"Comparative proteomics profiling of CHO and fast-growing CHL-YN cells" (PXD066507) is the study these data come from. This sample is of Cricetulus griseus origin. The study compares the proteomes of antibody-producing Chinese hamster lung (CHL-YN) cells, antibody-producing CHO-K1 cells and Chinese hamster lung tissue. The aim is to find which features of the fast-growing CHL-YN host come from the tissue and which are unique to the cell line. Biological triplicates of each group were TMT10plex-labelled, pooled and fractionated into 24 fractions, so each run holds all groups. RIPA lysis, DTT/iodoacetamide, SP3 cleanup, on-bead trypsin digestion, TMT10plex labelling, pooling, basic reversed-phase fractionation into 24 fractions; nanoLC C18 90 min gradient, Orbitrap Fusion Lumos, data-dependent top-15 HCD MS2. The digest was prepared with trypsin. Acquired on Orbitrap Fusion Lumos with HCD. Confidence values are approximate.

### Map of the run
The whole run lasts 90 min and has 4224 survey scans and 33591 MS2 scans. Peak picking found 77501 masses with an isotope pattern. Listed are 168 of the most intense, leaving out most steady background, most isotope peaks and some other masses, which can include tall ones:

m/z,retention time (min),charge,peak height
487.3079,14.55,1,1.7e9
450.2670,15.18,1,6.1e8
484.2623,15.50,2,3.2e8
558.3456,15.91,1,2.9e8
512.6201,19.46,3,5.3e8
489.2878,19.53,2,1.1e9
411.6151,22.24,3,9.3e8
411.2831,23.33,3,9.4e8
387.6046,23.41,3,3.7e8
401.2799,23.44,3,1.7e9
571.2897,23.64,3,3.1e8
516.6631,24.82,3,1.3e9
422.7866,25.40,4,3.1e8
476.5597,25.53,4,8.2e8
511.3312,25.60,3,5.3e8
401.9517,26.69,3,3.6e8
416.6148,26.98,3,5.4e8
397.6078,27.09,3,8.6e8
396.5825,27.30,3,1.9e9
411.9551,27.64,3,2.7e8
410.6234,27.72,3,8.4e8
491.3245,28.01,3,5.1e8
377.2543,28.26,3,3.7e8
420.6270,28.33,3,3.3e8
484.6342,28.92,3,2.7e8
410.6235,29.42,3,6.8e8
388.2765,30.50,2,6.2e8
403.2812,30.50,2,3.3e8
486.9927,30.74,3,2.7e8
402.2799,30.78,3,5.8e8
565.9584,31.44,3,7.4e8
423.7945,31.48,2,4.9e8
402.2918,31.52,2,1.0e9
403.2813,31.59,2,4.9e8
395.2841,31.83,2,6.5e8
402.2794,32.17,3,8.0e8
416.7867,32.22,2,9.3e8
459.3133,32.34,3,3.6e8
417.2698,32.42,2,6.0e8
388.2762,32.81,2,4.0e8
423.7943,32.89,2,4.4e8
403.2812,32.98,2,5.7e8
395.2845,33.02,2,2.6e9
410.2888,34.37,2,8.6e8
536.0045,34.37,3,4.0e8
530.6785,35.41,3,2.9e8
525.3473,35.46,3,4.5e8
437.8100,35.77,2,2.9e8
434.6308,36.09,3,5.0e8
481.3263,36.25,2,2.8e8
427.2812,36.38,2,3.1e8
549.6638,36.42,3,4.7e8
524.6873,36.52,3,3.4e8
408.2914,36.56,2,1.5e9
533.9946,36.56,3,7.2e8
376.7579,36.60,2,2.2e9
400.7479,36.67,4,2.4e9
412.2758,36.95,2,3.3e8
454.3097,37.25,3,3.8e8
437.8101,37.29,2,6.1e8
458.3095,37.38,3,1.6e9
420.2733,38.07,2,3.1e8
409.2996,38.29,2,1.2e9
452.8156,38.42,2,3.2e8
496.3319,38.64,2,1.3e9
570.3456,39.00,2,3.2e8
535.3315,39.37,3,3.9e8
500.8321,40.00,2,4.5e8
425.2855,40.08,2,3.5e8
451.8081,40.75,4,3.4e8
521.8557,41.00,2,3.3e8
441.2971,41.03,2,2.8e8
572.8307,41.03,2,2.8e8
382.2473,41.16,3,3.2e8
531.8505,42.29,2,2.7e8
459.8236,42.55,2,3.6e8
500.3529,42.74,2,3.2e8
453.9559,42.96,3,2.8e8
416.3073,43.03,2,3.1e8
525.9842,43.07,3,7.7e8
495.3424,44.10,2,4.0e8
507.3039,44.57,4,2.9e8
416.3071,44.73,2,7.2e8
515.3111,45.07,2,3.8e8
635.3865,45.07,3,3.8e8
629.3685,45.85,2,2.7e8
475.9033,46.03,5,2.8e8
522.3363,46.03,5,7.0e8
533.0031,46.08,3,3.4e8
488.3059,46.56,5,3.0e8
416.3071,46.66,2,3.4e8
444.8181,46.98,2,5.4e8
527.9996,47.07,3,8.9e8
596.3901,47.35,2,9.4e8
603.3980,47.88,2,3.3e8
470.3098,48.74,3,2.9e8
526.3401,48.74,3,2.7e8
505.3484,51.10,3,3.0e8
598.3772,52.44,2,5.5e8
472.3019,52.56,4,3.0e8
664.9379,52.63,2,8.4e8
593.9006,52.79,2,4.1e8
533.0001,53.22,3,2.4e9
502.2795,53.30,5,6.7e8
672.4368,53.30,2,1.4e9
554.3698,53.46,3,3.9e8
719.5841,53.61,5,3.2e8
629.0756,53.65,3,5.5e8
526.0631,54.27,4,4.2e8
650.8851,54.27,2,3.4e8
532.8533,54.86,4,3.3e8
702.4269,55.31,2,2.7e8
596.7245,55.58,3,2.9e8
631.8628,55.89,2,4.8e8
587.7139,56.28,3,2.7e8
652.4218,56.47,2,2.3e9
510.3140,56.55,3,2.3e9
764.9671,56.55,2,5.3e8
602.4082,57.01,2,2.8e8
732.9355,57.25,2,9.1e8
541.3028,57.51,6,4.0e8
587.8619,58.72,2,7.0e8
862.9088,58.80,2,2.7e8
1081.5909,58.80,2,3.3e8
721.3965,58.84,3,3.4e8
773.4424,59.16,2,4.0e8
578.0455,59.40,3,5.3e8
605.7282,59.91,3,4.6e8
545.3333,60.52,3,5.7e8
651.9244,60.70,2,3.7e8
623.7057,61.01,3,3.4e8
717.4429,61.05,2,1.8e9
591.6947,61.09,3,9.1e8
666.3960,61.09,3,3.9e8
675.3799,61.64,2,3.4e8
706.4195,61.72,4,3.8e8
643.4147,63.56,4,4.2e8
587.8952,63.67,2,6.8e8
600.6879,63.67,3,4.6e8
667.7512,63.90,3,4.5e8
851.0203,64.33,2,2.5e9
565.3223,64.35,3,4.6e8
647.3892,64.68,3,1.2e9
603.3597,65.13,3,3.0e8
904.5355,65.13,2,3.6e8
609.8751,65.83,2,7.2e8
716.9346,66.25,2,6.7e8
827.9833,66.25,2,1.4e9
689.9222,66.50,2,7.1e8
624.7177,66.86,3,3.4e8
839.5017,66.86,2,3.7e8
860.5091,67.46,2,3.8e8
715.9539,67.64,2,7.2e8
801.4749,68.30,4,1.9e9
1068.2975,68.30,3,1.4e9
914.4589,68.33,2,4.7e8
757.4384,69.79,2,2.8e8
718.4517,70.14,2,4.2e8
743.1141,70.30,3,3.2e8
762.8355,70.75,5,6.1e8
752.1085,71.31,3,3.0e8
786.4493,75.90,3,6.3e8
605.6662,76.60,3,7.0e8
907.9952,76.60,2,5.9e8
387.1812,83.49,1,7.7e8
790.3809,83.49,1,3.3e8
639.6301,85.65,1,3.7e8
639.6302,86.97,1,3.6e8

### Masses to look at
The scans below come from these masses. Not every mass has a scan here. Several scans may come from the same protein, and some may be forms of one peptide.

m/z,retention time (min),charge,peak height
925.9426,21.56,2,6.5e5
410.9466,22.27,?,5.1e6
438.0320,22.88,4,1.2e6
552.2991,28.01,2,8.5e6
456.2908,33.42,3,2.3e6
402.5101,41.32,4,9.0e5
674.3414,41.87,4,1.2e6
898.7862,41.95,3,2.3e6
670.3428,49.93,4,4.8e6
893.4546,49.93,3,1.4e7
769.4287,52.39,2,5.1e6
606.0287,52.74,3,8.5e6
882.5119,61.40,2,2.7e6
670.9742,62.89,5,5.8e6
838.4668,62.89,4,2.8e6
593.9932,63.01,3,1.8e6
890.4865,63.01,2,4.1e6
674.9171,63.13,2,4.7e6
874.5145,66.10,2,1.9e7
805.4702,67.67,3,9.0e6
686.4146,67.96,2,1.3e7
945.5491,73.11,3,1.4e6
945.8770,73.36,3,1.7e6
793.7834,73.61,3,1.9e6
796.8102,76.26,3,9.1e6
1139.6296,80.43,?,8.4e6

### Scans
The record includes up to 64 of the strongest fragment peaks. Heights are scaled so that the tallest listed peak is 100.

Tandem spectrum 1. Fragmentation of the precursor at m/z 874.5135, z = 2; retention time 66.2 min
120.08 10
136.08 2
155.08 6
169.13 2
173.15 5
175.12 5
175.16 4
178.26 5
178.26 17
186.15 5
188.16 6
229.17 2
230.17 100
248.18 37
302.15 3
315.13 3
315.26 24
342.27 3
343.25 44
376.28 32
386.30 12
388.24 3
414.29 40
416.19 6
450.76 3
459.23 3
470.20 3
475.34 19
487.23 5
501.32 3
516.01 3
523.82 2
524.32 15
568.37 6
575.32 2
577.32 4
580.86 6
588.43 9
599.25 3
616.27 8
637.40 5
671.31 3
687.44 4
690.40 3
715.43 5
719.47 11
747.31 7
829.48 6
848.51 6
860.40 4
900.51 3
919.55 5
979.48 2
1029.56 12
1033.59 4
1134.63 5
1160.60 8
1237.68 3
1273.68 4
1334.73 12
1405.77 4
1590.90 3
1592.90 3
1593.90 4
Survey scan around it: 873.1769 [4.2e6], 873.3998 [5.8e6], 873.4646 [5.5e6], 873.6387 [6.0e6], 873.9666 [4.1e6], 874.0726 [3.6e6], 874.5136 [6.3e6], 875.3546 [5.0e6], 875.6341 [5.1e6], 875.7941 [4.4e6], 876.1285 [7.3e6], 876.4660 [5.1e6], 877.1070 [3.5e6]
Fragment ions:
  376.28 y1 +K[+229.1629]
  475.34 y2 +V
  588.43 y3 +I
  719.47 y4 +M
  848.51 y5 +E
  919.55 y6 +A
  1033.59 y7 +N
  1237.68 y9 +GF
  1334.73 y10 +P
  1405.77 y11 +A
  343.25 b1 +[+229.1629]-L
  414.29 b2 +A
  568.37 b4 +PG
  715.43 b5 +F
  829.48 b6 +N
  900.51 b7 +A
  1029.56 b8 +E
  1160.60 b9 +M
  1273.68 b10 +I
  315.26 a1
  386.30 a2
  687.44 a5
  155.08 internal-PG
  302.15 internal-PGF
  315.13 internal-NAE
  416.19 internal-PGFN
  487.23 internal-PGFNA
  616.27 internal-PGFNAE
  120.08 immonium F
  230.17 intact tag
Possible sequences:
1. [+229.1629]-LAPGFNAEMIVK[+229.1629]: almost certain, 99%

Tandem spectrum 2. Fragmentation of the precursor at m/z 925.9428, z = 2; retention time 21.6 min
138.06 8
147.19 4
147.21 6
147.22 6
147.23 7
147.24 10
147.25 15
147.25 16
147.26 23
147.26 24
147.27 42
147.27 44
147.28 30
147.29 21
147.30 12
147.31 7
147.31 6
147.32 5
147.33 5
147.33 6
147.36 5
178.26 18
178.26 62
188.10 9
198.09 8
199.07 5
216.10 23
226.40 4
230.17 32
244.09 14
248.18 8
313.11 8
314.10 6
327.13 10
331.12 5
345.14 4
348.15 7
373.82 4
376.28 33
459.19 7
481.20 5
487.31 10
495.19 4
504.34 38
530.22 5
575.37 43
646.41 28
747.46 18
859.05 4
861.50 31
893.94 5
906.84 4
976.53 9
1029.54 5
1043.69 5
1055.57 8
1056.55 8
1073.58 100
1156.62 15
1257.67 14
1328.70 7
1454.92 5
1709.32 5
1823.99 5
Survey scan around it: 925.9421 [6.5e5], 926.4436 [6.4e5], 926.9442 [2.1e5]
Fragment ions:
  376.28 y1 +K[+229.1629]
  504.34 y2 +Q
  575.37 y3 +A
  646.41 y4 +A
  747.46 y5 +T
  861.50 y6 +N
  976.53 y7 +D
  1073.58 y8 +P
  216.10 b2 +NT
  331.12 b3 +D
  459.19 b4 +Q
  530.22 b5 +A
  487.31 y2-NH3
  1055.57 y8-H2O
  1056.55 y8-NH3
  1156.62 y9-CH4SO
  1257.67 y10-CH4SO
  1328.70 y11-CH4SO
  198.09 b2-H2O
  199.07 b2-NH3
  313.11 b3-H2O
  314.10 b3-NH3
  188.10 a2
  893.94 prec-CH4SO(2+)
  244.09 internal-DQ
  327.13 internal-PDN
  345.14 internal-TDQ
  230.17 intact tag
Possible sequences:
1. NTDQATM[+15.9949]PDNTAAQK[+229.1629]: almost certain, 99%

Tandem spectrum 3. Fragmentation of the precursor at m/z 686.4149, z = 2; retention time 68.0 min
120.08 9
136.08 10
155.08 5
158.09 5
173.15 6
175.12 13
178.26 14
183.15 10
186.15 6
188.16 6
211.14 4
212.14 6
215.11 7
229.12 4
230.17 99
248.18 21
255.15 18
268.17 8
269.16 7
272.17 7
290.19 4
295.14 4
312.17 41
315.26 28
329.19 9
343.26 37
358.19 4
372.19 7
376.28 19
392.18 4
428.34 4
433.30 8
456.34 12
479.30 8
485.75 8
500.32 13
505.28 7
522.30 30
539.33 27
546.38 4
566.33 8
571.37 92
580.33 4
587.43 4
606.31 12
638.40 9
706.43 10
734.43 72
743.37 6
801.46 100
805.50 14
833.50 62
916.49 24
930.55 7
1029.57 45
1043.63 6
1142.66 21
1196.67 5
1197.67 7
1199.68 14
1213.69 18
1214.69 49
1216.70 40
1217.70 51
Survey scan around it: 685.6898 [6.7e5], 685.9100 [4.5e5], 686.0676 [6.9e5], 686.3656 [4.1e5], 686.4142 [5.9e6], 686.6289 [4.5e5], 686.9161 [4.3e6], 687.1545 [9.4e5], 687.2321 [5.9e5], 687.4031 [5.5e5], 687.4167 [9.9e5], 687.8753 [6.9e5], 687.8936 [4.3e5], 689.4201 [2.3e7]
Fragment ions:
  175.12 y1 +R
  272.17 y2 +P
  329.19 y3 +G
  539.33 y5 +PI
  638.40 y6 +V
  801.46 y7 +Y
  916.49 y8 +D
  1029.57 y9 +L
  343.26 b1 +[+229.1629]-L
  456.34 b2 +L
  571.37 b3 +D
  734.43 b4 +Y
  833.50 b5 +V
  930.55 b6 +P
  1043.63 b7 +I
  158.09 y1-NH3
  255.15 y2-NH3
  312.17 y3-NH3
  522.30 y5-NH3
  315.26 a1
  428.34 a2
  706.43 a4
  805.50 a5
  155.08 internal-GP
  183.15 internal-PI-CO
  211.14 internal-PI
  229.12 internal-LD
  268.17 internal-PIG
  392.18 internal-LDY
  136.08 immonium Y
  230.17 intact tag
Possible sequences:
1. [+229.1629]-LLDYVPIGPR: almost certain, 99%

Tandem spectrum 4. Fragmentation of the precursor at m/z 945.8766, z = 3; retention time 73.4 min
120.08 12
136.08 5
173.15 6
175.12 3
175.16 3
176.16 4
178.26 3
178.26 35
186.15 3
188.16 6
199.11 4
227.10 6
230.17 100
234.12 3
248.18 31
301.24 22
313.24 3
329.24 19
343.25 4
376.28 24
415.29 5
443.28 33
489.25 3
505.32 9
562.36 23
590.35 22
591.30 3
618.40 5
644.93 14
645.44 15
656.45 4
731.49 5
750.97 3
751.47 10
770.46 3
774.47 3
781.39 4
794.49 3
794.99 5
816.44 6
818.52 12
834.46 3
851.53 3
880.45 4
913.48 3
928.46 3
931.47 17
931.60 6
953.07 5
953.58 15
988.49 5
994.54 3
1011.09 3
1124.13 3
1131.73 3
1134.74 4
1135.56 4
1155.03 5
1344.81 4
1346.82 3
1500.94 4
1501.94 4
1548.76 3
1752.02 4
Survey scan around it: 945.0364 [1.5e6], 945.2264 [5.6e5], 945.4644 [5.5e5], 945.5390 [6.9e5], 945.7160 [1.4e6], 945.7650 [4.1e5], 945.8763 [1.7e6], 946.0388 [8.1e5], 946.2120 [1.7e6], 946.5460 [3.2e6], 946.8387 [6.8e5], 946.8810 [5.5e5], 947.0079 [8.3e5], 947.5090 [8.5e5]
Fragment ions:
  376.28 y1 +K[+229.1629]
  505.32 y2 +E
  618.40 y3 +L
  731.49 y4 +L
  818.52 y5 +S
  931.60 y6 +L
  644.93 y7(2+) +K[+229.1629]
  1500.94 y9 +PD
  750.97 y9(2+)
  794.49 y10(2+) +S
  953.07 y13(2+) +GFL
  329.24 b1 +[+229.1629]-V
  443.28 b2 +N
  590.35 b3 +F
  816.44 b5 +PE
  931.47 b6 +N[+0.9840]
  988.49 b7 +G
  1135.56 b8 +F
  301.24 a1
  415.29 a2
  562.36 a3
  199.11 internal-PE-CO
  227.10 internal-PE
  770.46 internal-PDK[+229.1629]LS
  120.08 immonium F
  230.17 intact tag
  645.44 y7(2+) iso1
  794.99 y10(2+) iso1
  1501.94 y9 iso1
Possible sequences:
1. [+229.1629]-VNFPEN[+0.9840]GFLSPDK[+229.1629]LSLLEK[+229.1629]: almost certain, 99%

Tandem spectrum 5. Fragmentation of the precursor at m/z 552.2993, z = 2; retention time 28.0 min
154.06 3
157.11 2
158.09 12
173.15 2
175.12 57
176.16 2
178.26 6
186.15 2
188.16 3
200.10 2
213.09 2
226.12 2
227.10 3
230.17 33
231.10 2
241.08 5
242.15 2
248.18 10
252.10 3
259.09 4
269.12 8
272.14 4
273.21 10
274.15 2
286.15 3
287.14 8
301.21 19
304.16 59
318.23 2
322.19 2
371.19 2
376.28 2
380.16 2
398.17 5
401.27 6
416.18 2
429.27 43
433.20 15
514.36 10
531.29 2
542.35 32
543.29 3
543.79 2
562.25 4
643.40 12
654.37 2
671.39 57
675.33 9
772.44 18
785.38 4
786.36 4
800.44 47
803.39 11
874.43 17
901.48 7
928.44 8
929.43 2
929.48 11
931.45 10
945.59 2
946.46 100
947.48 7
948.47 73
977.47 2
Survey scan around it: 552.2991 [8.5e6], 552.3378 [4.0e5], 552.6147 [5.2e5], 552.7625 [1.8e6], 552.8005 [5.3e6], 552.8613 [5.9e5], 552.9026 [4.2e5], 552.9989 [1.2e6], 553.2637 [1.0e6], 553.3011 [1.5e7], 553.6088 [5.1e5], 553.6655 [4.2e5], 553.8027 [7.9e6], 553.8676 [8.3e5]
Fragment ions:
  175.12 y1 +R
  304.16 y2 +E
  433.20 y3 +E
  562.25 y4 +E
  675.33 y5 +L
  803.39 y6 +Q
  301.21 b1 +[+229.1629]-A
  429.27 b2 +Q
  542.35 b3 +L
  671.39 b4 +E
  800.44 b5 +E
  929.48 b6 +E
  157.11 y1-H2O
  158.09 y1-NH3
  286.15 y2-H2O
  287.14 y2-NH3
  416.18 y3-NH3
  785.38 y6-H2O
  786.36 y6-NH3
  654.37 b4-NH3
  273.21 a1
  401.27 a2
  514.36 a3
  643.40 a4
  772.44 a5
  901.48 a6
  543.29 prec-H2O(2+)
  543.79 prec-NH3(2+)
  231.10 internal-EE-CO
  241.08 internal-EE-H2O
  242.15 internal-QL
  259.09 internal-EE
  371.19 internal-QLE
  230.17 intact tag
Possible sequences:
1. [+229.1629]-AQLEEER: almost certain, 99%

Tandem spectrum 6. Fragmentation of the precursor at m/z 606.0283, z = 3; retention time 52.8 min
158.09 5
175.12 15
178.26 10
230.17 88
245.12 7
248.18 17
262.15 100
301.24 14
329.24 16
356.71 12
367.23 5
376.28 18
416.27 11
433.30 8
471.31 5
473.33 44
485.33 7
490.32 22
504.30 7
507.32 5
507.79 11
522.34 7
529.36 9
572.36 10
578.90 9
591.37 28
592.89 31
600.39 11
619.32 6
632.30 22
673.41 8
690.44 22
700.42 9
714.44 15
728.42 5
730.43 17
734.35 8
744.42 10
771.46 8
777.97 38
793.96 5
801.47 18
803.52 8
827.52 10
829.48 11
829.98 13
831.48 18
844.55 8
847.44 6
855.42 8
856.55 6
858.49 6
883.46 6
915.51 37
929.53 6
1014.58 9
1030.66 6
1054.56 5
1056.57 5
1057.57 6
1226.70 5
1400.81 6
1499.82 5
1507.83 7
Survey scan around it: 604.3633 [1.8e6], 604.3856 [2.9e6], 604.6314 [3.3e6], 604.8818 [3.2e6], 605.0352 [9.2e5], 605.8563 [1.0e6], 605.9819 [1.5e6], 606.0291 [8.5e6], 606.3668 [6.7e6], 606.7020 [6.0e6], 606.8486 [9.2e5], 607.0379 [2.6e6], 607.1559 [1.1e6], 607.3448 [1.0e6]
Fragment ions:
  175.12 y1 +R
  262.15 y2 +S
  632.30 y6
  1400.81 y11
  744.42 y12(2+) +S
  329.24 b1 +[+229.1629]-V
  416.27 b2 +S
  529.36 b3 +L
  600.39 b4 +A
  714.44 b5 +N
  827.52 b6 +L
  592.89 b7(2+) +K[+229.1629]
  777.97 b11(2+)
  158.09 y1-NH3
  245.12 y2-NH3
  301.24 a1
  230.17 intact tag
Possible sequences:
1. [+229.1629]-VSLANLK[+229.1629]PSADSR: almost certain, 99%
Apparently also in the isolation window: [+229.1629]-HTQDSGIIDDVMVR (3+, m/z 605.65): y4 504.30, y5 619.32, y6 734.35, y7 847.44, b6 855.42

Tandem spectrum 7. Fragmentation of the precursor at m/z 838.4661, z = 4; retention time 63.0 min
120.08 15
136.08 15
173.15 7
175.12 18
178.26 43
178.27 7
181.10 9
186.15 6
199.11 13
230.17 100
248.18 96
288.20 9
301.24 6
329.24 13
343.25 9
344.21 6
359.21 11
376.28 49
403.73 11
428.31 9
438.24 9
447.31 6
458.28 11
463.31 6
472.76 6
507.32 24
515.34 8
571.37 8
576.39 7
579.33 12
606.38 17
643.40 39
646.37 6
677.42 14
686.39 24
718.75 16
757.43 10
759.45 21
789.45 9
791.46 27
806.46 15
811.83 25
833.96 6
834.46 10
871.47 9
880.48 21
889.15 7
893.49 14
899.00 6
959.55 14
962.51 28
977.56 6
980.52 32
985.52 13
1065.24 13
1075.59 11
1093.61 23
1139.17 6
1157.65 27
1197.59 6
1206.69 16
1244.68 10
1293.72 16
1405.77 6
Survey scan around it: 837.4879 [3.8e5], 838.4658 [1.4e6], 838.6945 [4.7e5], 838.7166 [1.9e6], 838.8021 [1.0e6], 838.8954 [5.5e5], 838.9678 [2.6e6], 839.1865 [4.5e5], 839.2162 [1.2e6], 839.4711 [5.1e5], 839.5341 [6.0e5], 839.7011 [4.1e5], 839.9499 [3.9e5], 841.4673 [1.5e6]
Fragment ions:
  175.12 y1 +R
  646.37 y6
  880.48 y8 +PH
  899.00 y16(2+)
  718.75 y17(3+) +K[+229.1629]
  789.45 y19(3+) +PD
  889.15 y22(3+) +ANN
  359.21 b1 +[+229.1629]-E
  458.28 b2 +V
  571.37 b3 +L
  686.39 b4 +D
  757.43 b5 +A
  871.47 b6 +N
  985.52 b7 +N
  1197.59 b9 +PD
  1405.77 y13-NH3
  833.96 prec-H2O(4+)
  120.08 immonium F
  230.17 intact tag
Possible sequences:
1. [+229.1629]-EVLDANNPDK[+229.1629]NFLTTAIRPHGIFGPR: highly likely, 90%

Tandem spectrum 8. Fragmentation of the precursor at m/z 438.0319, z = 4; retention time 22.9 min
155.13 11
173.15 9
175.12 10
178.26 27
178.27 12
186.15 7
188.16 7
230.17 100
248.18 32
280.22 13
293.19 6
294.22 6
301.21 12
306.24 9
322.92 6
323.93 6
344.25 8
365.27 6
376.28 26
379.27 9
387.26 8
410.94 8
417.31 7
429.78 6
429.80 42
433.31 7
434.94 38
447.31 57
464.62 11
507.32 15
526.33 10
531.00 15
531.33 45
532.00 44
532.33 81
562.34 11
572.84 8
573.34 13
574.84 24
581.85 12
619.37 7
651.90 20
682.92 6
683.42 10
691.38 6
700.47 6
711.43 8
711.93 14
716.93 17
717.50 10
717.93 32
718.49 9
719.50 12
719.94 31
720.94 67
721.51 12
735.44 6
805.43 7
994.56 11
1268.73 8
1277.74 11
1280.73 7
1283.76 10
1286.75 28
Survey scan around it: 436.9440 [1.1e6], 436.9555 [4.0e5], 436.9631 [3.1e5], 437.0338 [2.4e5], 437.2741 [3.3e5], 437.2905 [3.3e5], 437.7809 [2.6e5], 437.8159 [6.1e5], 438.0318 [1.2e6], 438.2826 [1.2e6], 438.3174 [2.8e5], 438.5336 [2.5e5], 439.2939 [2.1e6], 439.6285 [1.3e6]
Fragment ions:
  376.28 y1 +K[+229.1629]
  447.31 y2 +A
  562.34 y3 +D
  691.38 y4 +E
  805.43 y5 +N
  581.85 y6(2+) +K[+229.1629]
  294.22 b1(2+) +[+229.1629]-K[+229.1629]
  651.90 b5(2+)
  434.94 b5(3+)
  572.84 y6-H2O(2+)
  230.17 intact tag
Possible sequences:
1. [+229.1629]-K[+229.1629]K[+229.1629]NEDAK[+229.1629]: almost certain, 98%

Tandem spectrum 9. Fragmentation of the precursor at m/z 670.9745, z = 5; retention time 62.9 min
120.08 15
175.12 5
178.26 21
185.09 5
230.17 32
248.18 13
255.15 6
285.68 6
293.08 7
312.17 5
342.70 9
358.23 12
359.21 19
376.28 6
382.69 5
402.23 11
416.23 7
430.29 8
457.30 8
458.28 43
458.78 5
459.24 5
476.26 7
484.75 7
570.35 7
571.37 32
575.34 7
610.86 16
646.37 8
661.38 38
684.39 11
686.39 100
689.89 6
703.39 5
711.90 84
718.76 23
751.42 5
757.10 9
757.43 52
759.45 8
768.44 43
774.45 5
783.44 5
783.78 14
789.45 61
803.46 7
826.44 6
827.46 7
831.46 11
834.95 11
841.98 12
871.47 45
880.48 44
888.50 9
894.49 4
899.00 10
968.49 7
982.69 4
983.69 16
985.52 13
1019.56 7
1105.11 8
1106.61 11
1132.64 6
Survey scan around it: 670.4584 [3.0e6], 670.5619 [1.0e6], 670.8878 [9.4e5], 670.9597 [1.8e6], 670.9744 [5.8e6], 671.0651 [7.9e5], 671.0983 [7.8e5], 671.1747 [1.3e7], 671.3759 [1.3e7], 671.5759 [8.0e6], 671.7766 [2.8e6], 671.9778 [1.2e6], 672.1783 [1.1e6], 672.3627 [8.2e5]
Same neutral mass as scan 7, at another charge and at about the same time. Shared peaks include scan 7's b6, b7, y1, y6, y8, y16(2+), y17(3+) and y19(3+).
Fragment ions:
  175.12 y1 +R
  476.26 y4 +FGP
  646.37 y6 +GI
  880.48 y8 +PH
  575.34 y10(2+) +IR
  610.86 y11(2+) +A
  661.38 y12(2+) +T
  711.90 y13(2+) +T
  768.44 y14(2+) +L
  841.98 y15(2+) +F
  899.00 y16(2+) +N
  718.76 y17(3+) +K[+229.1629]
  757.10 y18(3+) +D
  789.45 y19(3+) +P
  827.46 y20(3+) +N
  359.21 b1 +[+229.1629]-E
  458.28 b2 +V
  571.37 b3 +L
  686.39 b4 +D
  757.43 b5 +A
  871.47 b6 +N
  985.52 b7 +N
  834.95 b11(2+)
  255.15 y2-NH3
  312.17 y3-NH3
  459.24 y4-NH3
  1019.56 y9-NH3
  1132.64 y10-NH3
  703.39 y13-NH3(2+)
  968.49 b7-NH3
  826.44 b11-NH3(2+)
  430.29 a2
  570.35 internal-PDK[+229.1629]
  684.39 internal-NPDK[+229.1629]
  831.46 internal-PDK[+229.1629]NF
  120.08 immonium F
  230.17 intact tag
Possible sequences:
1. [+229.1629]-EVLDANNPDK[+229.1629]NFLTTAIRPHGIFGPR: almost certain, 99%

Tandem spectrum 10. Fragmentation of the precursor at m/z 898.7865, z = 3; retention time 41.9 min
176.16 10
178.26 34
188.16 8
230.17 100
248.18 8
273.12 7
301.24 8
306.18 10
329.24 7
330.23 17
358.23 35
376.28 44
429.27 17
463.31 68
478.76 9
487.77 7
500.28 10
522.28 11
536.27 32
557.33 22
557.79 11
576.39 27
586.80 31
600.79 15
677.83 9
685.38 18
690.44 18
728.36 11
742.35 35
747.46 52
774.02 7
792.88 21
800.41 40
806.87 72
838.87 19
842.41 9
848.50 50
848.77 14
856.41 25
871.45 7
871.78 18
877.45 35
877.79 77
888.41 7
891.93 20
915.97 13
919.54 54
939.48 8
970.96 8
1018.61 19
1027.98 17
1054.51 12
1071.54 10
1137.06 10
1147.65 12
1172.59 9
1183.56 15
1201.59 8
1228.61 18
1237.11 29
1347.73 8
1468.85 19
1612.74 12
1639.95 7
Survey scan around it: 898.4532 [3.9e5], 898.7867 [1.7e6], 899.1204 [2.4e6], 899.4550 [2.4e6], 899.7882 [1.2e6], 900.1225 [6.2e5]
Fragment ions:
  376.28 y1 +K[+229.1629]
  463.31 y2 +S
  576.39 y3 +L
  690.44 y4 +N
  747.46 y5 +G
  848.50 y6 +T
  919.54 y7 +A
  1018.61 y8 +V
  1147.65 y9 +E
  1347.73 y11 +AE
  358.23 b1 +[+229.1629]-Q
  429.27 b2 +A
  557.33 b3 +Q
  685.38 b4 +Q
  800.41 b5 +D
  478.76 b6(2+) +R
  1071.54 b7 +D
  536.27 b7(2+)
  600.79 b8(2+) +E
  838.87 b12(2+)
  888.41 b13(2+) +V
  939.48 b6-NH3
  1054.51 b7-NH3
  1183.56 b8-NH3
  1612.74 b12-CH4SO
  330.23 a1
  877.45 prec-CH4SO(3+)
  273.12 internal-TGN
  230.17 intact tag
  877.79 prec-CH4SO(3+) iso1
Possible sequences:
1. [+229.1629]-QAQQDRDEM[+15.9949]AEEVATGNLSK[+229.1629]: almost certain, 99%

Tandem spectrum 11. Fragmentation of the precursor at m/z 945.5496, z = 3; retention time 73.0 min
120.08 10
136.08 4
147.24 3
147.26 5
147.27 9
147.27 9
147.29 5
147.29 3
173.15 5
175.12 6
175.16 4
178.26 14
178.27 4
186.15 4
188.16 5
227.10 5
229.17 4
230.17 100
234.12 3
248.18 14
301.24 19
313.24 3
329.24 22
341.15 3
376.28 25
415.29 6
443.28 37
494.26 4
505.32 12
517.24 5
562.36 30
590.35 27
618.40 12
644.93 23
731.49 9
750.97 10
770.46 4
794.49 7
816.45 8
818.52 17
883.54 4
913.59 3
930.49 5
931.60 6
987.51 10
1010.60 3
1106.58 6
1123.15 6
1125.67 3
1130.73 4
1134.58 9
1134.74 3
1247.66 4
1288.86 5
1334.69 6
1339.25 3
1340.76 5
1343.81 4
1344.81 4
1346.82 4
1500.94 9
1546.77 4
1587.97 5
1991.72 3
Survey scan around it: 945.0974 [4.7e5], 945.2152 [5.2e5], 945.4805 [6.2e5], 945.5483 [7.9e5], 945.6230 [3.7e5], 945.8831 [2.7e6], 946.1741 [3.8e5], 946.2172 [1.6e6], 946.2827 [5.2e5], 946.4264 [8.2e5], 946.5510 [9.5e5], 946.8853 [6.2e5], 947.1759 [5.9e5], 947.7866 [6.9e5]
Compared with scan 4, this peptide measures about 0.98 Da lighter. Shared peaks include scan 4's y3, y4, y5, y6, y7(2+), y9, y9(2+) and y10(2+). Shifted by that mass: that scan's b6 to 930.49, b7 to 987.51, b8 to 1134.58.
Fragment ions:
  376.28 y1 +K[+229.1629]
  505.32 y2 +E
  618.40 y3 +L
  731.49 y4 +L
  818.52 y5 +S
  931.60 y6 +L
  1288.86 y7 +K[+229.1629]
  644.93 y7(2+)
  1500.94 y9 +PD
  750.97 y9(2+)
  1587.97 y10 +S
  794.49 y10(2+)
  1123.15 y16(2+)
  329.24 b1 +[+229.1629]-V
  443.28 b2 +N
  590.35 b3 +F
  816.45 b5 +PE
  930.49 b6 +N
  987.51 b7 +G
  1134.58 b8 +F
  1247.66 b9 +L
  1334.69 b10 +S
  1546.77 b12 +PD
  913.59 y6-H2O
  301.24 a1
  415.29 a2
  562.36 a3
  1106.58 a8
  227.10 internal-PE
  341.15 internal-PEN
  770.46 internal-PDK[+229.1629]LS
  883.54 internal-PDK[+229.1629]LSL
  120.08 immonium F
  230.17 intact tag
Possible sequences:
1. [+229.1629]-VNFPENGFLSPDK[+229.1629]LSLLEK[+229.1629]: almost certain, 99%

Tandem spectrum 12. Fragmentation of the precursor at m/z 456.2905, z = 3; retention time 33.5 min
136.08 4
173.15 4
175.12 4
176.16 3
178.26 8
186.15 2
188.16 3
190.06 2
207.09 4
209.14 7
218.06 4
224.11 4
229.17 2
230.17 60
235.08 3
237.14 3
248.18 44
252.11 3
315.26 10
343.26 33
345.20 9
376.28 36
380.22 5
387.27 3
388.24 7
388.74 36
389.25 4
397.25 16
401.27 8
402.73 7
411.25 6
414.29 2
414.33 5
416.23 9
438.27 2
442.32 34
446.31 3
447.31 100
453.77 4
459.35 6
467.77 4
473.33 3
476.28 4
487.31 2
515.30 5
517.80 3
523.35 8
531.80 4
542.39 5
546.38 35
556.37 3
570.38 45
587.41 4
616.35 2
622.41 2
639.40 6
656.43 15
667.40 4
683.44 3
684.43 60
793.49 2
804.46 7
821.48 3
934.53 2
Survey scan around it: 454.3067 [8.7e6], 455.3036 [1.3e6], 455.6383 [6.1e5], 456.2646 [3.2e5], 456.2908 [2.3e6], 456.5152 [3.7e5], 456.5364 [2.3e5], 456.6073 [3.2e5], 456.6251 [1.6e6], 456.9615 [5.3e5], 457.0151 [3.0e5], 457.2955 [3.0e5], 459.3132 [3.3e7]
Fragment ions:
  376.28 y1 +K[+229.1629]
  447.31 y2 +A
  546.38 y3 +V
  683.44 y4 +H
  343.26 b1 +[+229.1629]-L
  442.32 b2 +V
  570.38 b3 +Q
  684.43 b4 +N
  821.48 b5 +H
  411.25 b5(2+)
  667.40 b4-NH3
  804.46 b5-NH3
  402.73 b5-NH3(2+)
  315.26 a1
  414.33 a2
  542.39 a3
  656.43 a4
  793.49 a5
  209.14 internal-HV-CO
  224.11 internal-NH-CO
  237.14 internal-HV
  252.11 internal-NH
  230.17 intact tag
Possible sequences:
1. [+229.1629]-LVQNHVAK[+229.1629]: almost certain, 99%

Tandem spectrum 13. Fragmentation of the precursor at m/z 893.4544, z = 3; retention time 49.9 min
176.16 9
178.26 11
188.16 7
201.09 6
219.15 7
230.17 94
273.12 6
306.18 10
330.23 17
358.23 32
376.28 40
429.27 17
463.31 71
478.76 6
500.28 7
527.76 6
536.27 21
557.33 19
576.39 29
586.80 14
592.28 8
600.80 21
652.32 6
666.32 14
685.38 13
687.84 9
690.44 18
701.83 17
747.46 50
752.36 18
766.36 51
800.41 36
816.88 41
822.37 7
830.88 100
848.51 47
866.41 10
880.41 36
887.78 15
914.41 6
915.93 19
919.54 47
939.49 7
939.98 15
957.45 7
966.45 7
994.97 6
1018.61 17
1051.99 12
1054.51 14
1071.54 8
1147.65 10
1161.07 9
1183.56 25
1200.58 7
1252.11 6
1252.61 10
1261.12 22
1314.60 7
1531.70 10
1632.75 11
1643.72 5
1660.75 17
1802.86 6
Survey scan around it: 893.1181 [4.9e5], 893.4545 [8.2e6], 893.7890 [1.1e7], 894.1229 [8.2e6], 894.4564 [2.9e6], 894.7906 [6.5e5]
Relative to scan 10, the neutral mass is about 16.00 Da lighter. Shared peaks include scan 10's y2, y3, y4, y5, y6, y7, y8 and y9. Shifted by that mass, divided by the ion's charge: that scan's b12(2+) to 830.88, b13(2+) to 880.41.
Fragment ions:
  376.28 y1 +K[+229.1629]
  463.31 y2 +S
  576.39 y3 +L
  690.44 y4 +N
  747.46 y5 +G
  848.51 y6 +T
  919.54 y7 +A
  1018.61 y8 +V
  1147.65 y9 +E
  939.98 y15(2+)
  1161.07 y19(2+)
  358.23 b1 +[+229.1629]-Q
  429.27 b2 +A
  557.33 b3 +Q
  685.38 b4 +Q
  800.41 b5 +D
  478.76 b6(2+) +R
  1071.54 b7 +D
  536.27 b7(2+)
  1200.58 b8 +E
  600.80 b8(2+)
  666.32 b9(2+) +M
  701.83 b10(2+) +A
  1531.70 b11 +E
  766.36 b11(2+)
  1660.75 b12 +E
  830.88 b12(2+)
  880.41 b13(2+) +V
  915.93 b14(2+) +A
  966.45 b15(2+) +T
  994.97 b16(2+) +G
  1051.99 b17(2+) +N
  939.49 b6-NH3
  1054.51 b7-NH3
  527.76 b7-NH3(2+)
  1183.56 b8-NH3
  592.28 b8-NH3(2+)
  1314.60 b9-NH3
  1643.72 b12-NH3
  822.37 b12-NH3(2+)
  957.45 b15-H2O(2+)
  330.23 a1
  1632.75 a12
  887.78 prec-NH3(3+)
  201.09 internal-AE
  273.12 internal-TGN
  230.17 intact tag
Possible sequences:
1. [+229.1629]-QAQQDRDEMAEEVATGNLSK[+229.1629]: almost certain, 99%

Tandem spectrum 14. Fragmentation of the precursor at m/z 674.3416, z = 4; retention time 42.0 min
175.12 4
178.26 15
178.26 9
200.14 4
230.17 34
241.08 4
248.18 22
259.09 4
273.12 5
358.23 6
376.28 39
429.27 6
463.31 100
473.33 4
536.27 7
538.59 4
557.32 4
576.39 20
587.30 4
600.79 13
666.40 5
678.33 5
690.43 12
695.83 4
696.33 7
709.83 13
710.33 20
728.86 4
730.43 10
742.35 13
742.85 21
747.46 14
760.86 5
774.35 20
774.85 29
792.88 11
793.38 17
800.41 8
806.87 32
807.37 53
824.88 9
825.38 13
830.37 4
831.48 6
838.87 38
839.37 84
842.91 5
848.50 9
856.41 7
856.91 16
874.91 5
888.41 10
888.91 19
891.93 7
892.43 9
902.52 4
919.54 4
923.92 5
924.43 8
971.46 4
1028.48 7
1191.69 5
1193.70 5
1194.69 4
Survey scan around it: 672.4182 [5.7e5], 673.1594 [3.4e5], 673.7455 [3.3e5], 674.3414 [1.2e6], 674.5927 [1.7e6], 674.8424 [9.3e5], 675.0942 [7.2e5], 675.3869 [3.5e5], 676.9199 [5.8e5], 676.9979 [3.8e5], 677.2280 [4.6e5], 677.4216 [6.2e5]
Same neutral mass as scan 10, at another charge and at about the same time. Shared peaks include that scan's b13(2+), y1, y2, y3, y4, y5, y6 and y7.
Fragment ions:
  376.28 y1 +K[+229.1629]
  463.31 y2 +S
  576.39 y3 +L
  690.43 y4 +N
  747.46 y5 +G
  848.50 y6 +T
  919.54 y7 +A
  358.23 b1 +[+229.1629]-Q
  429.27 b2 +A
  557.32 b3 +Q
  800.41 b5 +QD
  536.27 b7(2+) +RD
  600.79 b8(2+) +E
  709.83 b10(2+) +M[+15.9949]A
  774.35 b11(2+) +E
  838.87 b12(2+) +E
  888.41 b13(2+) +V
  923.92 b14(2+) +A
  730.43 y5-NH3
  831.48 y6-NH3
  902.52 y7-NH3
  830.37 b12-NH3(2+)
  273.12 internal-TGN
  230.17 intact tag
  710.33 b10(2+) iso1
  774.85 b11(2+) iso1
  888.91 b13(2+) iso1
  924.43 b14(2+) iso1
Possible sequences:
1. [+229.1629]-QAQQDRDEM[+15.9949]AEEVATGNLSK[+229.1629]: almost certain, 99%

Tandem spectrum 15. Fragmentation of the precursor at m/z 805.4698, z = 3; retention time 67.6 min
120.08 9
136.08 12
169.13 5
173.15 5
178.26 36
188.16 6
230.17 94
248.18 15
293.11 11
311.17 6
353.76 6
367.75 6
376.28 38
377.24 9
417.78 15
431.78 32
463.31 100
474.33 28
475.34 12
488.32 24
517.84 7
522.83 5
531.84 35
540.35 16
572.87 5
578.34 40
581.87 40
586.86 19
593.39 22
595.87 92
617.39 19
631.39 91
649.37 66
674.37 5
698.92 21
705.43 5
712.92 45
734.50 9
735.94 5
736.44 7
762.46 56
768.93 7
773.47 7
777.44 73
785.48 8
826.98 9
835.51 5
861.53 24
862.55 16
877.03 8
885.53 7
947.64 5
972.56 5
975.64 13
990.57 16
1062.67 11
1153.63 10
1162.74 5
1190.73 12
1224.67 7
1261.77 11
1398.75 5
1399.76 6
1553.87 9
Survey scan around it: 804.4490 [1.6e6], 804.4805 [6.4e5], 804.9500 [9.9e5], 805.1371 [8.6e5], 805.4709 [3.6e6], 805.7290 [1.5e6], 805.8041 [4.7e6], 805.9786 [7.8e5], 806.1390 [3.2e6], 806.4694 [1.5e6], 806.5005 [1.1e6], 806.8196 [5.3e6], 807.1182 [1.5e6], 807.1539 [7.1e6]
Fragment ions:
  376.28 y1 +K[+229.1629]
  463.31 y2 +S
  578.34 y3 +D
  649.37 y4 +A
  762.46 y5 +L
  861.53 y6 +V
  990.57 y7 +E
  1153.63 y8 +Y
  1224.67 y9 +A
  377.24 b1 +[+229.1629]-F
  734.50 b2 +K[+229.1629]
  367.75 b2(2+)
  862.55 b3 +Q
  431.78 b3(2+)
  975.64 b4 +I
  488.32 b4(2+)
  1062.67 b5 +S
  531.84 b5(2+)
  1190.73 b6 +Q
  595.87 b6(2+)
  1261.77 b7 +A
  631.39 b7(2+)
  712.92 b8(2+) +Y
  1553.87 b9 +E
  777.44 b9(2+)
  826.98 b10(2+) +V
  972.56 y7-H2O
  522.83 b5-H2O(2+)
  586.86 b6-H2O(2+)
  768.93 b9-NH3(2+)
  947.64 a4
  1162.74 a6
  293.11 internal-YE
  120.08 immonium F
  136.08 immonium Y
  230.17 intact tag
Possible sequences:
1. [+229.1629]-FK[+229.1629]QISQAYEVLADSK[+229.1629]: almost certain, 99%

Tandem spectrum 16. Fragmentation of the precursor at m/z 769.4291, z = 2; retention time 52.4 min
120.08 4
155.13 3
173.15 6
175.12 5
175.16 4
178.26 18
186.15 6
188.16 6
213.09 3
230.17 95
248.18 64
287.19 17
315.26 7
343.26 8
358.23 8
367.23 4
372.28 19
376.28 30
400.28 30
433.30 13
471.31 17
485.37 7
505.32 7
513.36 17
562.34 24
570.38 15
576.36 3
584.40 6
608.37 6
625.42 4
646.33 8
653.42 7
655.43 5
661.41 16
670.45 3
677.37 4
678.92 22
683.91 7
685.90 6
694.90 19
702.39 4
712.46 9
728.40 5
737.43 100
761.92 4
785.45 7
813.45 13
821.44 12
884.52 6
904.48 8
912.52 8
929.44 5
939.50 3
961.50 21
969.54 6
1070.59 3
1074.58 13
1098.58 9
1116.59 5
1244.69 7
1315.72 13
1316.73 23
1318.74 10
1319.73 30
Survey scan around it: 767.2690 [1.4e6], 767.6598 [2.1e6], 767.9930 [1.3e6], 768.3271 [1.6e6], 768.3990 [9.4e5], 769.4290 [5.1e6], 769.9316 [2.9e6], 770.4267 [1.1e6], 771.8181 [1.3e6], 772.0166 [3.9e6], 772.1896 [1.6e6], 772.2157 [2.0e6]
Fragment ions:
  376.28 y1 +K[+229.1629]
  505.32 y2 +E
  562.34 y3 +G
  661.41 y4 +V
  821.44 y5 +C[+57.0215]
  287.19 b1 +[+229.1629]-G
  400.28 b2 +L
  513.36 b3 +L
  570.38 b4 +G
  904.48 y6-CH4SO
  961.50 y7-CH4SO
  1074.58 y8-CH4SO
  653.42 b5-CH4SO
  813.45 b6-CH4SO
  912.52 b7-CH4SO
  969.54 b8-CH4SO
  1098.58 b9-CH4SO
  372.28 a2
  485.37 a3
  737.43 prec-CH4SO(2+)
  230.17 intact tag
Possible sequences:
1. [+229.1629]-GLLGM[+15.9949]C[+57.0215]VGEK[+229.1629]: almost certain, 99%

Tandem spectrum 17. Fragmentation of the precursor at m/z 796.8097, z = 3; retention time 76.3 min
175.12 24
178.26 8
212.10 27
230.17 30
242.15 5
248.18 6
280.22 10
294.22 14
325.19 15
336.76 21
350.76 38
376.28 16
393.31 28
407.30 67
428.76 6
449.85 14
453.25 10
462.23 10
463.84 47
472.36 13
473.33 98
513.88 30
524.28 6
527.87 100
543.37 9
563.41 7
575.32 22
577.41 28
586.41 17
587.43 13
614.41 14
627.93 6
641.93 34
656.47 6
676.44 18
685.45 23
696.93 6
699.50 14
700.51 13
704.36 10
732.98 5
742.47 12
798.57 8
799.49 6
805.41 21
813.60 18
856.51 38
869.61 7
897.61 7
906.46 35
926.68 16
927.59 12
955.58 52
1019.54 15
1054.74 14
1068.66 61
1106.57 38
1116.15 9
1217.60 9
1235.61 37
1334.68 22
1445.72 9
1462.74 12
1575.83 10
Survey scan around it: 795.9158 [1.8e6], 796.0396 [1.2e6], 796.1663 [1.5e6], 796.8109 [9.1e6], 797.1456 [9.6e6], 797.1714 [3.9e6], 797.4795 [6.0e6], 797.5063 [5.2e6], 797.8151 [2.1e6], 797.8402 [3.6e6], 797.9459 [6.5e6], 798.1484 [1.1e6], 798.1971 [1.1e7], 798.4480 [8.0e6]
Fragment ions:
  175.12 y1 +R
  462.23 y4 +SAE
  575.32 y5 +L
  704.36 y6 +E
  805.41 y7 +T
  906.46 y8 +T
  1019.54 y9 +L
  1106.57 y10 +S
  1235.61 y11 +E
  1334.68 y12 +V
  1462.74 y13 +Q
  1575.83 y14 +L
  587.43 b1 +[+229.1629]-K[+229.1629]
  294.22 b1(2+)
  700.51 b2 +L
  350.76 b2(2+)
  813.60 b3 +L
  407.30 b3(2+)
  926.68 b4 +L
  463.84 b4(2+)
  1054.74 b5 +Q
  527.87 b5(2+)
  577.41 b6(2+) +V
  641.93 b7(2+) +E
  685.45 b8(2+) +S
  1217.60 y11-H2O
  1445.72 y13-NH3
  676.44 b8-H2O(2+)
  732.98 b9-H2O(2+)
  955.58 b13-NH3(2+)
  242.15 internal-LQ
  230.17 intact tag
Possible sequences:
1. [+229.1629]-K[+229.1629]LLLQVESLTTELSAER: almost certain, 99%
Apparently also in the isolation window: [+229.1629]-VTIAQGGVLPNIQAVLLPK[+229.1629] (3+, m/z 797.17): y1 376.28, y2 473.33, b3 543.37, y3 586.41, b4 614.41, y4 699.50, b5 742.47, y5 798.57, b6 799.49, b7 856.51, y6 869.61, b9 1068.66

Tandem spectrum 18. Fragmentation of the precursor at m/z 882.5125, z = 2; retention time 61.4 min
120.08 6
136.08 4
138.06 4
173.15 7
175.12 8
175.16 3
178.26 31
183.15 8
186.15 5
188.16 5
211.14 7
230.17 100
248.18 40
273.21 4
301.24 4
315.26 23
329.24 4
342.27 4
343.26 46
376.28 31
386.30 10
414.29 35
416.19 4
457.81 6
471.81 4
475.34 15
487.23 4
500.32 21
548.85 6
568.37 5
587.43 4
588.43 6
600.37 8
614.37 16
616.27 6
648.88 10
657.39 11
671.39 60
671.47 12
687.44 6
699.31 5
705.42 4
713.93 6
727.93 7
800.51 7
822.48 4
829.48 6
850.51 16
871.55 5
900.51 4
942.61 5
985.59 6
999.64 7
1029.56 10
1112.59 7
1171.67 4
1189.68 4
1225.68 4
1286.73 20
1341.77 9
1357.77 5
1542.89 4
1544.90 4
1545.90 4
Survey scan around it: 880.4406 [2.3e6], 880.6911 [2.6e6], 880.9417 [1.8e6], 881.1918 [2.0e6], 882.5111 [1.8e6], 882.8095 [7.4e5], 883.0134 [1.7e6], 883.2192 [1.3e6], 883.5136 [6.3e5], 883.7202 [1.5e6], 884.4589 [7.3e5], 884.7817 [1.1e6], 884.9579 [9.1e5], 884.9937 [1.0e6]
Relative to scan 1, this peptide measures about 16.00 Da heavier. Recurring here: that scan's b2, b4, b6, b7, b8, y1, y2 and y3.
Fragment ions:
  376.28 y1 +K[+229.1629]
  475.34 y2 +V
  588.43 y3 +I
  343.26 b1 +[+229.1629]-L
  414.29 b2 +A
  568.37 b4 +PG
  829.48 b6 +FN
  900.51 b7 +A
  1029.56 b8 +E
  671.47 y4-CH4SO
  800.51 y5-CH4SO
  871.55 y6-CH4SO
  985.59 y7-CH4SO
  1189.68 y9-CH4SO
  1286.73 y10-CH4SO
  1357.77 y11-CH4SO
  1112.59 b9-CH4SO
  1225.68 b10-CH4SO
  315.26 a1
  386.30 a2
  850.51 prec-CH4SO(2+)
  416.19 internal-PGFN
  487.23 internal-PGFNA
  616.27 internal-PGFNAE
  120.08 immonium F
  230.17 intact tag
Possible sequences:
1. [+229.1629]-LAPGFNAEM[+15.9949]IVK[+229.1629]: almost certain, 99%

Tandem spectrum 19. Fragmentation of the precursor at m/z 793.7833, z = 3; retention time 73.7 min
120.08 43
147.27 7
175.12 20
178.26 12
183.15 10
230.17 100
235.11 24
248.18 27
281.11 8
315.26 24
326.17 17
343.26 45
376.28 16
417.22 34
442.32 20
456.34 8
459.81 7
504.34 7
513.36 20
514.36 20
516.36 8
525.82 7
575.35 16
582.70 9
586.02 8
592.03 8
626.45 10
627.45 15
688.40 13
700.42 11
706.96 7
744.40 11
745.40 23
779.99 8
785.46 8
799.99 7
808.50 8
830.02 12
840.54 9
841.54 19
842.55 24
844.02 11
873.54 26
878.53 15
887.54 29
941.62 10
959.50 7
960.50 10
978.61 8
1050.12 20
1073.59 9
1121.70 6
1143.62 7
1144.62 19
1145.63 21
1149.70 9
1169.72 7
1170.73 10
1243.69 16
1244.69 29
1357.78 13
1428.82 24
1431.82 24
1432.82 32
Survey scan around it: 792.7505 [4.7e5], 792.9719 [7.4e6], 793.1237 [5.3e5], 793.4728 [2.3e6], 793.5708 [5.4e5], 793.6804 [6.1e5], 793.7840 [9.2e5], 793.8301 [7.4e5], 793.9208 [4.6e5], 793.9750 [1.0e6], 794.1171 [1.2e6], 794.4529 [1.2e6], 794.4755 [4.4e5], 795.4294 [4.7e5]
Fragment ions:
  281.11 y2 +FD
  459.81 b4(2+)
  516.36 b5(2+) +L
  779.99 b9(2+)
  808.50 b10(2+) +G
  844.02 b11(2+) +A
  887.54 b12(2+) +S
  1050.12 b15(2+) +PLD
  706.96 b8-NH3(2+)
  799.99 b10-NH3(2+)
  878.53 b12-H2O(2+)
  120.08 immonium F
  230.17 intact tag
Possible sequences:
1. [+229.1629]-K[+229.1629]FLALLREEGASPLDFD: highly likely, 90%
Apparently also in the isolation window: [+229.1629]-LVAIVDVIDQNR (2+, m/z 792.47): y1 175.12, y3 417.22, b2 442.32, b3 513.36, b4 626.45, y6 744.40, b6 840.54

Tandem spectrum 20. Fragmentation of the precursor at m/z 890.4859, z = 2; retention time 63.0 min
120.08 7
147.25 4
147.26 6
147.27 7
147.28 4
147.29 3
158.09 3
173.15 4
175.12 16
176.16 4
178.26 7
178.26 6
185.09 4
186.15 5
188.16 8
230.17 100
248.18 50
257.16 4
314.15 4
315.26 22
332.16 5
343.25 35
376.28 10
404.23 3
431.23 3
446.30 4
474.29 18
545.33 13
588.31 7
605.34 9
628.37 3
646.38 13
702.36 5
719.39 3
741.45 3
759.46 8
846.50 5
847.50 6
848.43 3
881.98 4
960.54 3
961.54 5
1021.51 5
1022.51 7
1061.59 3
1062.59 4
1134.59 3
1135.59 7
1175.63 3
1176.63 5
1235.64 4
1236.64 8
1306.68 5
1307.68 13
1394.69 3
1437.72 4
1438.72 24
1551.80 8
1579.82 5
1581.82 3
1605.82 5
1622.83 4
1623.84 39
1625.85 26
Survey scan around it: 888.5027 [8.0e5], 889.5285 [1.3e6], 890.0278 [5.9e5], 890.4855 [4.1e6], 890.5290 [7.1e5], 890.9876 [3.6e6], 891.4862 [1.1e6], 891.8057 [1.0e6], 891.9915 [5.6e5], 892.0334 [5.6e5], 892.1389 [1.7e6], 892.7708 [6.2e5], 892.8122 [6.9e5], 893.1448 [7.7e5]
Fragment ions:
  175.12 y1 +R
  605.34 y5
  719.39 y6 +N
  1021.51 y9 +SNT
  1134.59 y10 +L
  1235.64 y11 +T
  1306.68 y12 +A
  1437.72 y13 +M
  343.25 b1 +[+229.1629]-L
  474.29 b2 +M
  545.33 b3 +A
  646.38 b4 +T
  759.46 b5 +L
  846.50 b6 +S
  960.54 b7 +N
  1061.59 b8 +T
  1175.63 b9 +N
  158.09 y1-NH3
  257.16 y2-NH3
  404.23 y3-NH3
  588.31 y5-NH3
  702.36 y6-NH3
  628.37 b4-H2O
  741.45 b5-H2O
  315.26 a1
  446.30 a2
  314.15 internal-PSF-H2O
  332.16 internal-PSF
  431.23 internal-PSFV
  120.08 immonium F
  230.17 intact tag
  847.50 b6 iso1
  1062.59 b8 iso1
Possible sequences:
1. [+229.1629]-LMATLSNTNPSFVR: almost certain, 99%

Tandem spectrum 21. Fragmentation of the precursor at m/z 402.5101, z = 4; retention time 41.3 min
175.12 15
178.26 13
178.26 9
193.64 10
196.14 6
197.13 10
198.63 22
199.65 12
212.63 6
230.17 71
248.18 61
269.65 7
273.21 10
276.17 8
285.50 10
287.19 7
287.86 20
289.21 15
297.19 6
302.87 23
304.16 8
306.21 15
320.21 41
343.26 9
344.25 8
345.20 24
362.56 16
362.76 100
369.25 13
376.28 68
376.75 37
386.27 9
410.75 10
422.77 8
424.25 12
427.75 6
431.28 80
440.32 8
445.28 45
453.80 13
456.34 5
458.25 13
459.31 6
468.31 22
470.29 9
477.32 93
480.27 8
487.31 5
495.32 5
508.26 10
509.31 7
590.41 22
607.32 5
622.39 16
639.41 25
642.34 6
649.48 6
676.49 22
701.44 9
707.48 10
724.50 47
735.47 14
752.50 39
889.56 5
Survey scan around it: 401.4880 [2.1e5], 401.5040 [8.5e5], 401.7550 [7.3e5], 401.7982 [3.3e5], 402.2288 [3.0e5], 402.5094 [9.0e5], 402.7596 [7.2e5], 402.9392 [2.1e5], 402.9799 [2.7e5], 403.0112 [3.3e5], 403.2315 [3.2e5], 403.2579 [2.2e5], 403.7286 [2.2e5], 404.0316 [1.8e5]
Fragment ions:
  376.28 y1 +K[+229.1629]
  477.32 y2 +T
  590.41 y3 +L
  386.27 b1 +[+229.1629]-R
  193.64 b1(2+)
  639.41 b4 +VPG
  320.21 b4(2+)
  752.50 b5 +L
  376.75 b5(2+)
  889.56 b6 +H
  445.28 b6(2+)
  297.19 b6(3+)
  509.31 b7(2+) +Q
  459.31 y2-H2O
  287.19 y3-NH3(2+)
  701.44 y4-NH3
  468.31 b2-NH3
  622.39 b4-NH3
  735.47 b5-NH3
  724.50 a5
  230.17 intact tag
Possible sequences:
1. [+229.1629]-RVPGLHQLTK[+229.1629]: almost certain, 99%

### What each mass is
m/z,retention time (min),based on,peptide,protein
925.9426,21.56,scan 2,NTDQATM[+15.9949]PDNTAAQK[+229.1629],"Myosin, heavy polypeptide 14 (A0A8C2LEB2)"
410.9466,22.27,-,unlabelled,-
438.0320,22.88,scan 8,[+229.1629]-K[+229.1629]K[+229.1629]NEDAK[+229.1629],TOP2A
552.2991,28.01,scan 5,[+229.1629]-AQLEEER,"Myosin, heavy polypeptide 14 (A0A8C2LEB2)"
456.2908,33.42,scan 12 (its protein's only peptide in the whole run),[+229.1629]-LVQNHVAK[+229.1629],Lmf2 (rests on one peptide)
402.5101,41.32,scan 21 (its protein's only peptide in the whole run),[+229.1629]-RVPGLHQLTK[+229.1629],Rpp25l (rests on one peptide)
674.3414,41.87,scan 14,[+229.1629]-QAQQDRDEM[+15.9949]AEEVATGNLSK[+229.1629],"Myosin, heavy polypeptide 14 (A0A8C2LEB2)"
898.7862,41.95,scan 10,[+229.1629]-QAQQDRDEM[+15.9949]AEEVATGNLSK[+229.1629],"Myosin, heavy polypeptide 14 (A0A8C2LEB2)"
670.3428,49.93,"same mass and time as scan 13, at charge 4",[+229.1629]-QAQQDRDEMAEEVATGNLSK[+229.1629],"Myosin, heavy polypeptide 14 (A0A8C2LEB2)"
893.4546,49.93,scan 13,[+229.1629]-QAQQDRDEMAEEVATGNLSK[+229.1629],"Myosin, heavy polypeptide 14 (A0A8C2LEB2)"
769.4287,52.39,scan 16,[+229.1629]-GLLGM[+15.9949]C[+57.0215]VGEK[+229.1629],Fkbp9
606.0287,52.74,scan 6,[+229.1629]-VSLANLK[+229.1629]PSADSR,Mrpl15
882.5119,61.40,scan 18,[+229.1629]-LAPGFNAEM[+15.9949]IVK[+229.1629],Fkbp9
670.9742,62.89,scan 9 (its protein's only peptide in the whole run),[+229.1629]-EVLDANNPDK[+229.1629]NFLTTAIRPHGIFGPR,Nsdhl (rests on one peptide)
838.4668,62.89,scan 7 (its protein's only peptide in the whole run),[+229.1629]-EVLDANNPDK[+229.1629]NFLTTAIRPHGIFGPR,Nsdhl (rests on one peptide)
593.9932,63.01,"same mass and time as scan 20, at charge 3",[+229.1629]-LMATLSNTNPSFVR,"Myosin, heavy polypeptide 14 (A0A8C2LEB2)"
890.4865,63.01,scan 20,[+229.1629]-LMATLSNTNPSFVR,"Myosin, heavy polypeptide 14 (A0A8C2LEB2)"
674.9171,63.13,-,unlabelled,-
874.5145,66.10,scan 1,[+229.1629]-LAPGFNAEMIVK[+229.1629],Fkbp9
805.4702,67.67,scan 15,[+229.1629]-FK[+229.1629]QISQAYEVLADSK[+229.1629],Dnaja1
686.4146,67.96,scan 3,[+229.1629]-LLDYVPIGPR,NSF
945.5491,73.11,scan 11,[+229.1629]-VNFPENGFLSPDK[+229.1629]LSLLEK[+229.1629],Dnaja1
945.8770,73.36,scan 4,[+229.1629]-VNFPEN[+0.9840]GFLSPDK[+229.1629]LSLLEK[+229.1629],Dnaja1
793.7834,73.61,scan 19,[+229.1629]-K[+229.1629]FLALLREEGASPLDFD,NSF
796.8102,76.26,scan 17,[+229.1629]-K[+229.1629]LLLQVESLTTELSAER,"Myosin, heavy polypeptide 14 (A0A8C2LEB2)"
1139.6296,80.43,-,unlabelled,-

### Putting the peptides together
- Scans 1, 16 and 18: 2 peptides of peptidylprolyl isomerase (Fkbp9, G3HMQ0). These scans cover residues 209-218 and 528-539 of its 570 residues.
- Scans 2, 5, 10, 13, 14, 17 and 20: 5 peptides of Myosin, heavy polypeptide 14 (A0A8C2LEB2). These scans cover residues 379-393, 716-729, 828-834, 1757-1776 and 1813-1829 of its 2031 residues.
- Scans 3 and 19: 2 peptides of Vesicle-fusing ATPase (NSF, P18708). These scans cover residues 608-617 and 728-744 of its 744 residues.
- Scans 4, 11 and 15: 2 peptides of DnaJ homolog subfamily A member 1 (Dnaja1, Q76G10). These scans cover residues 45-59 and 326-344 of its 397 residues.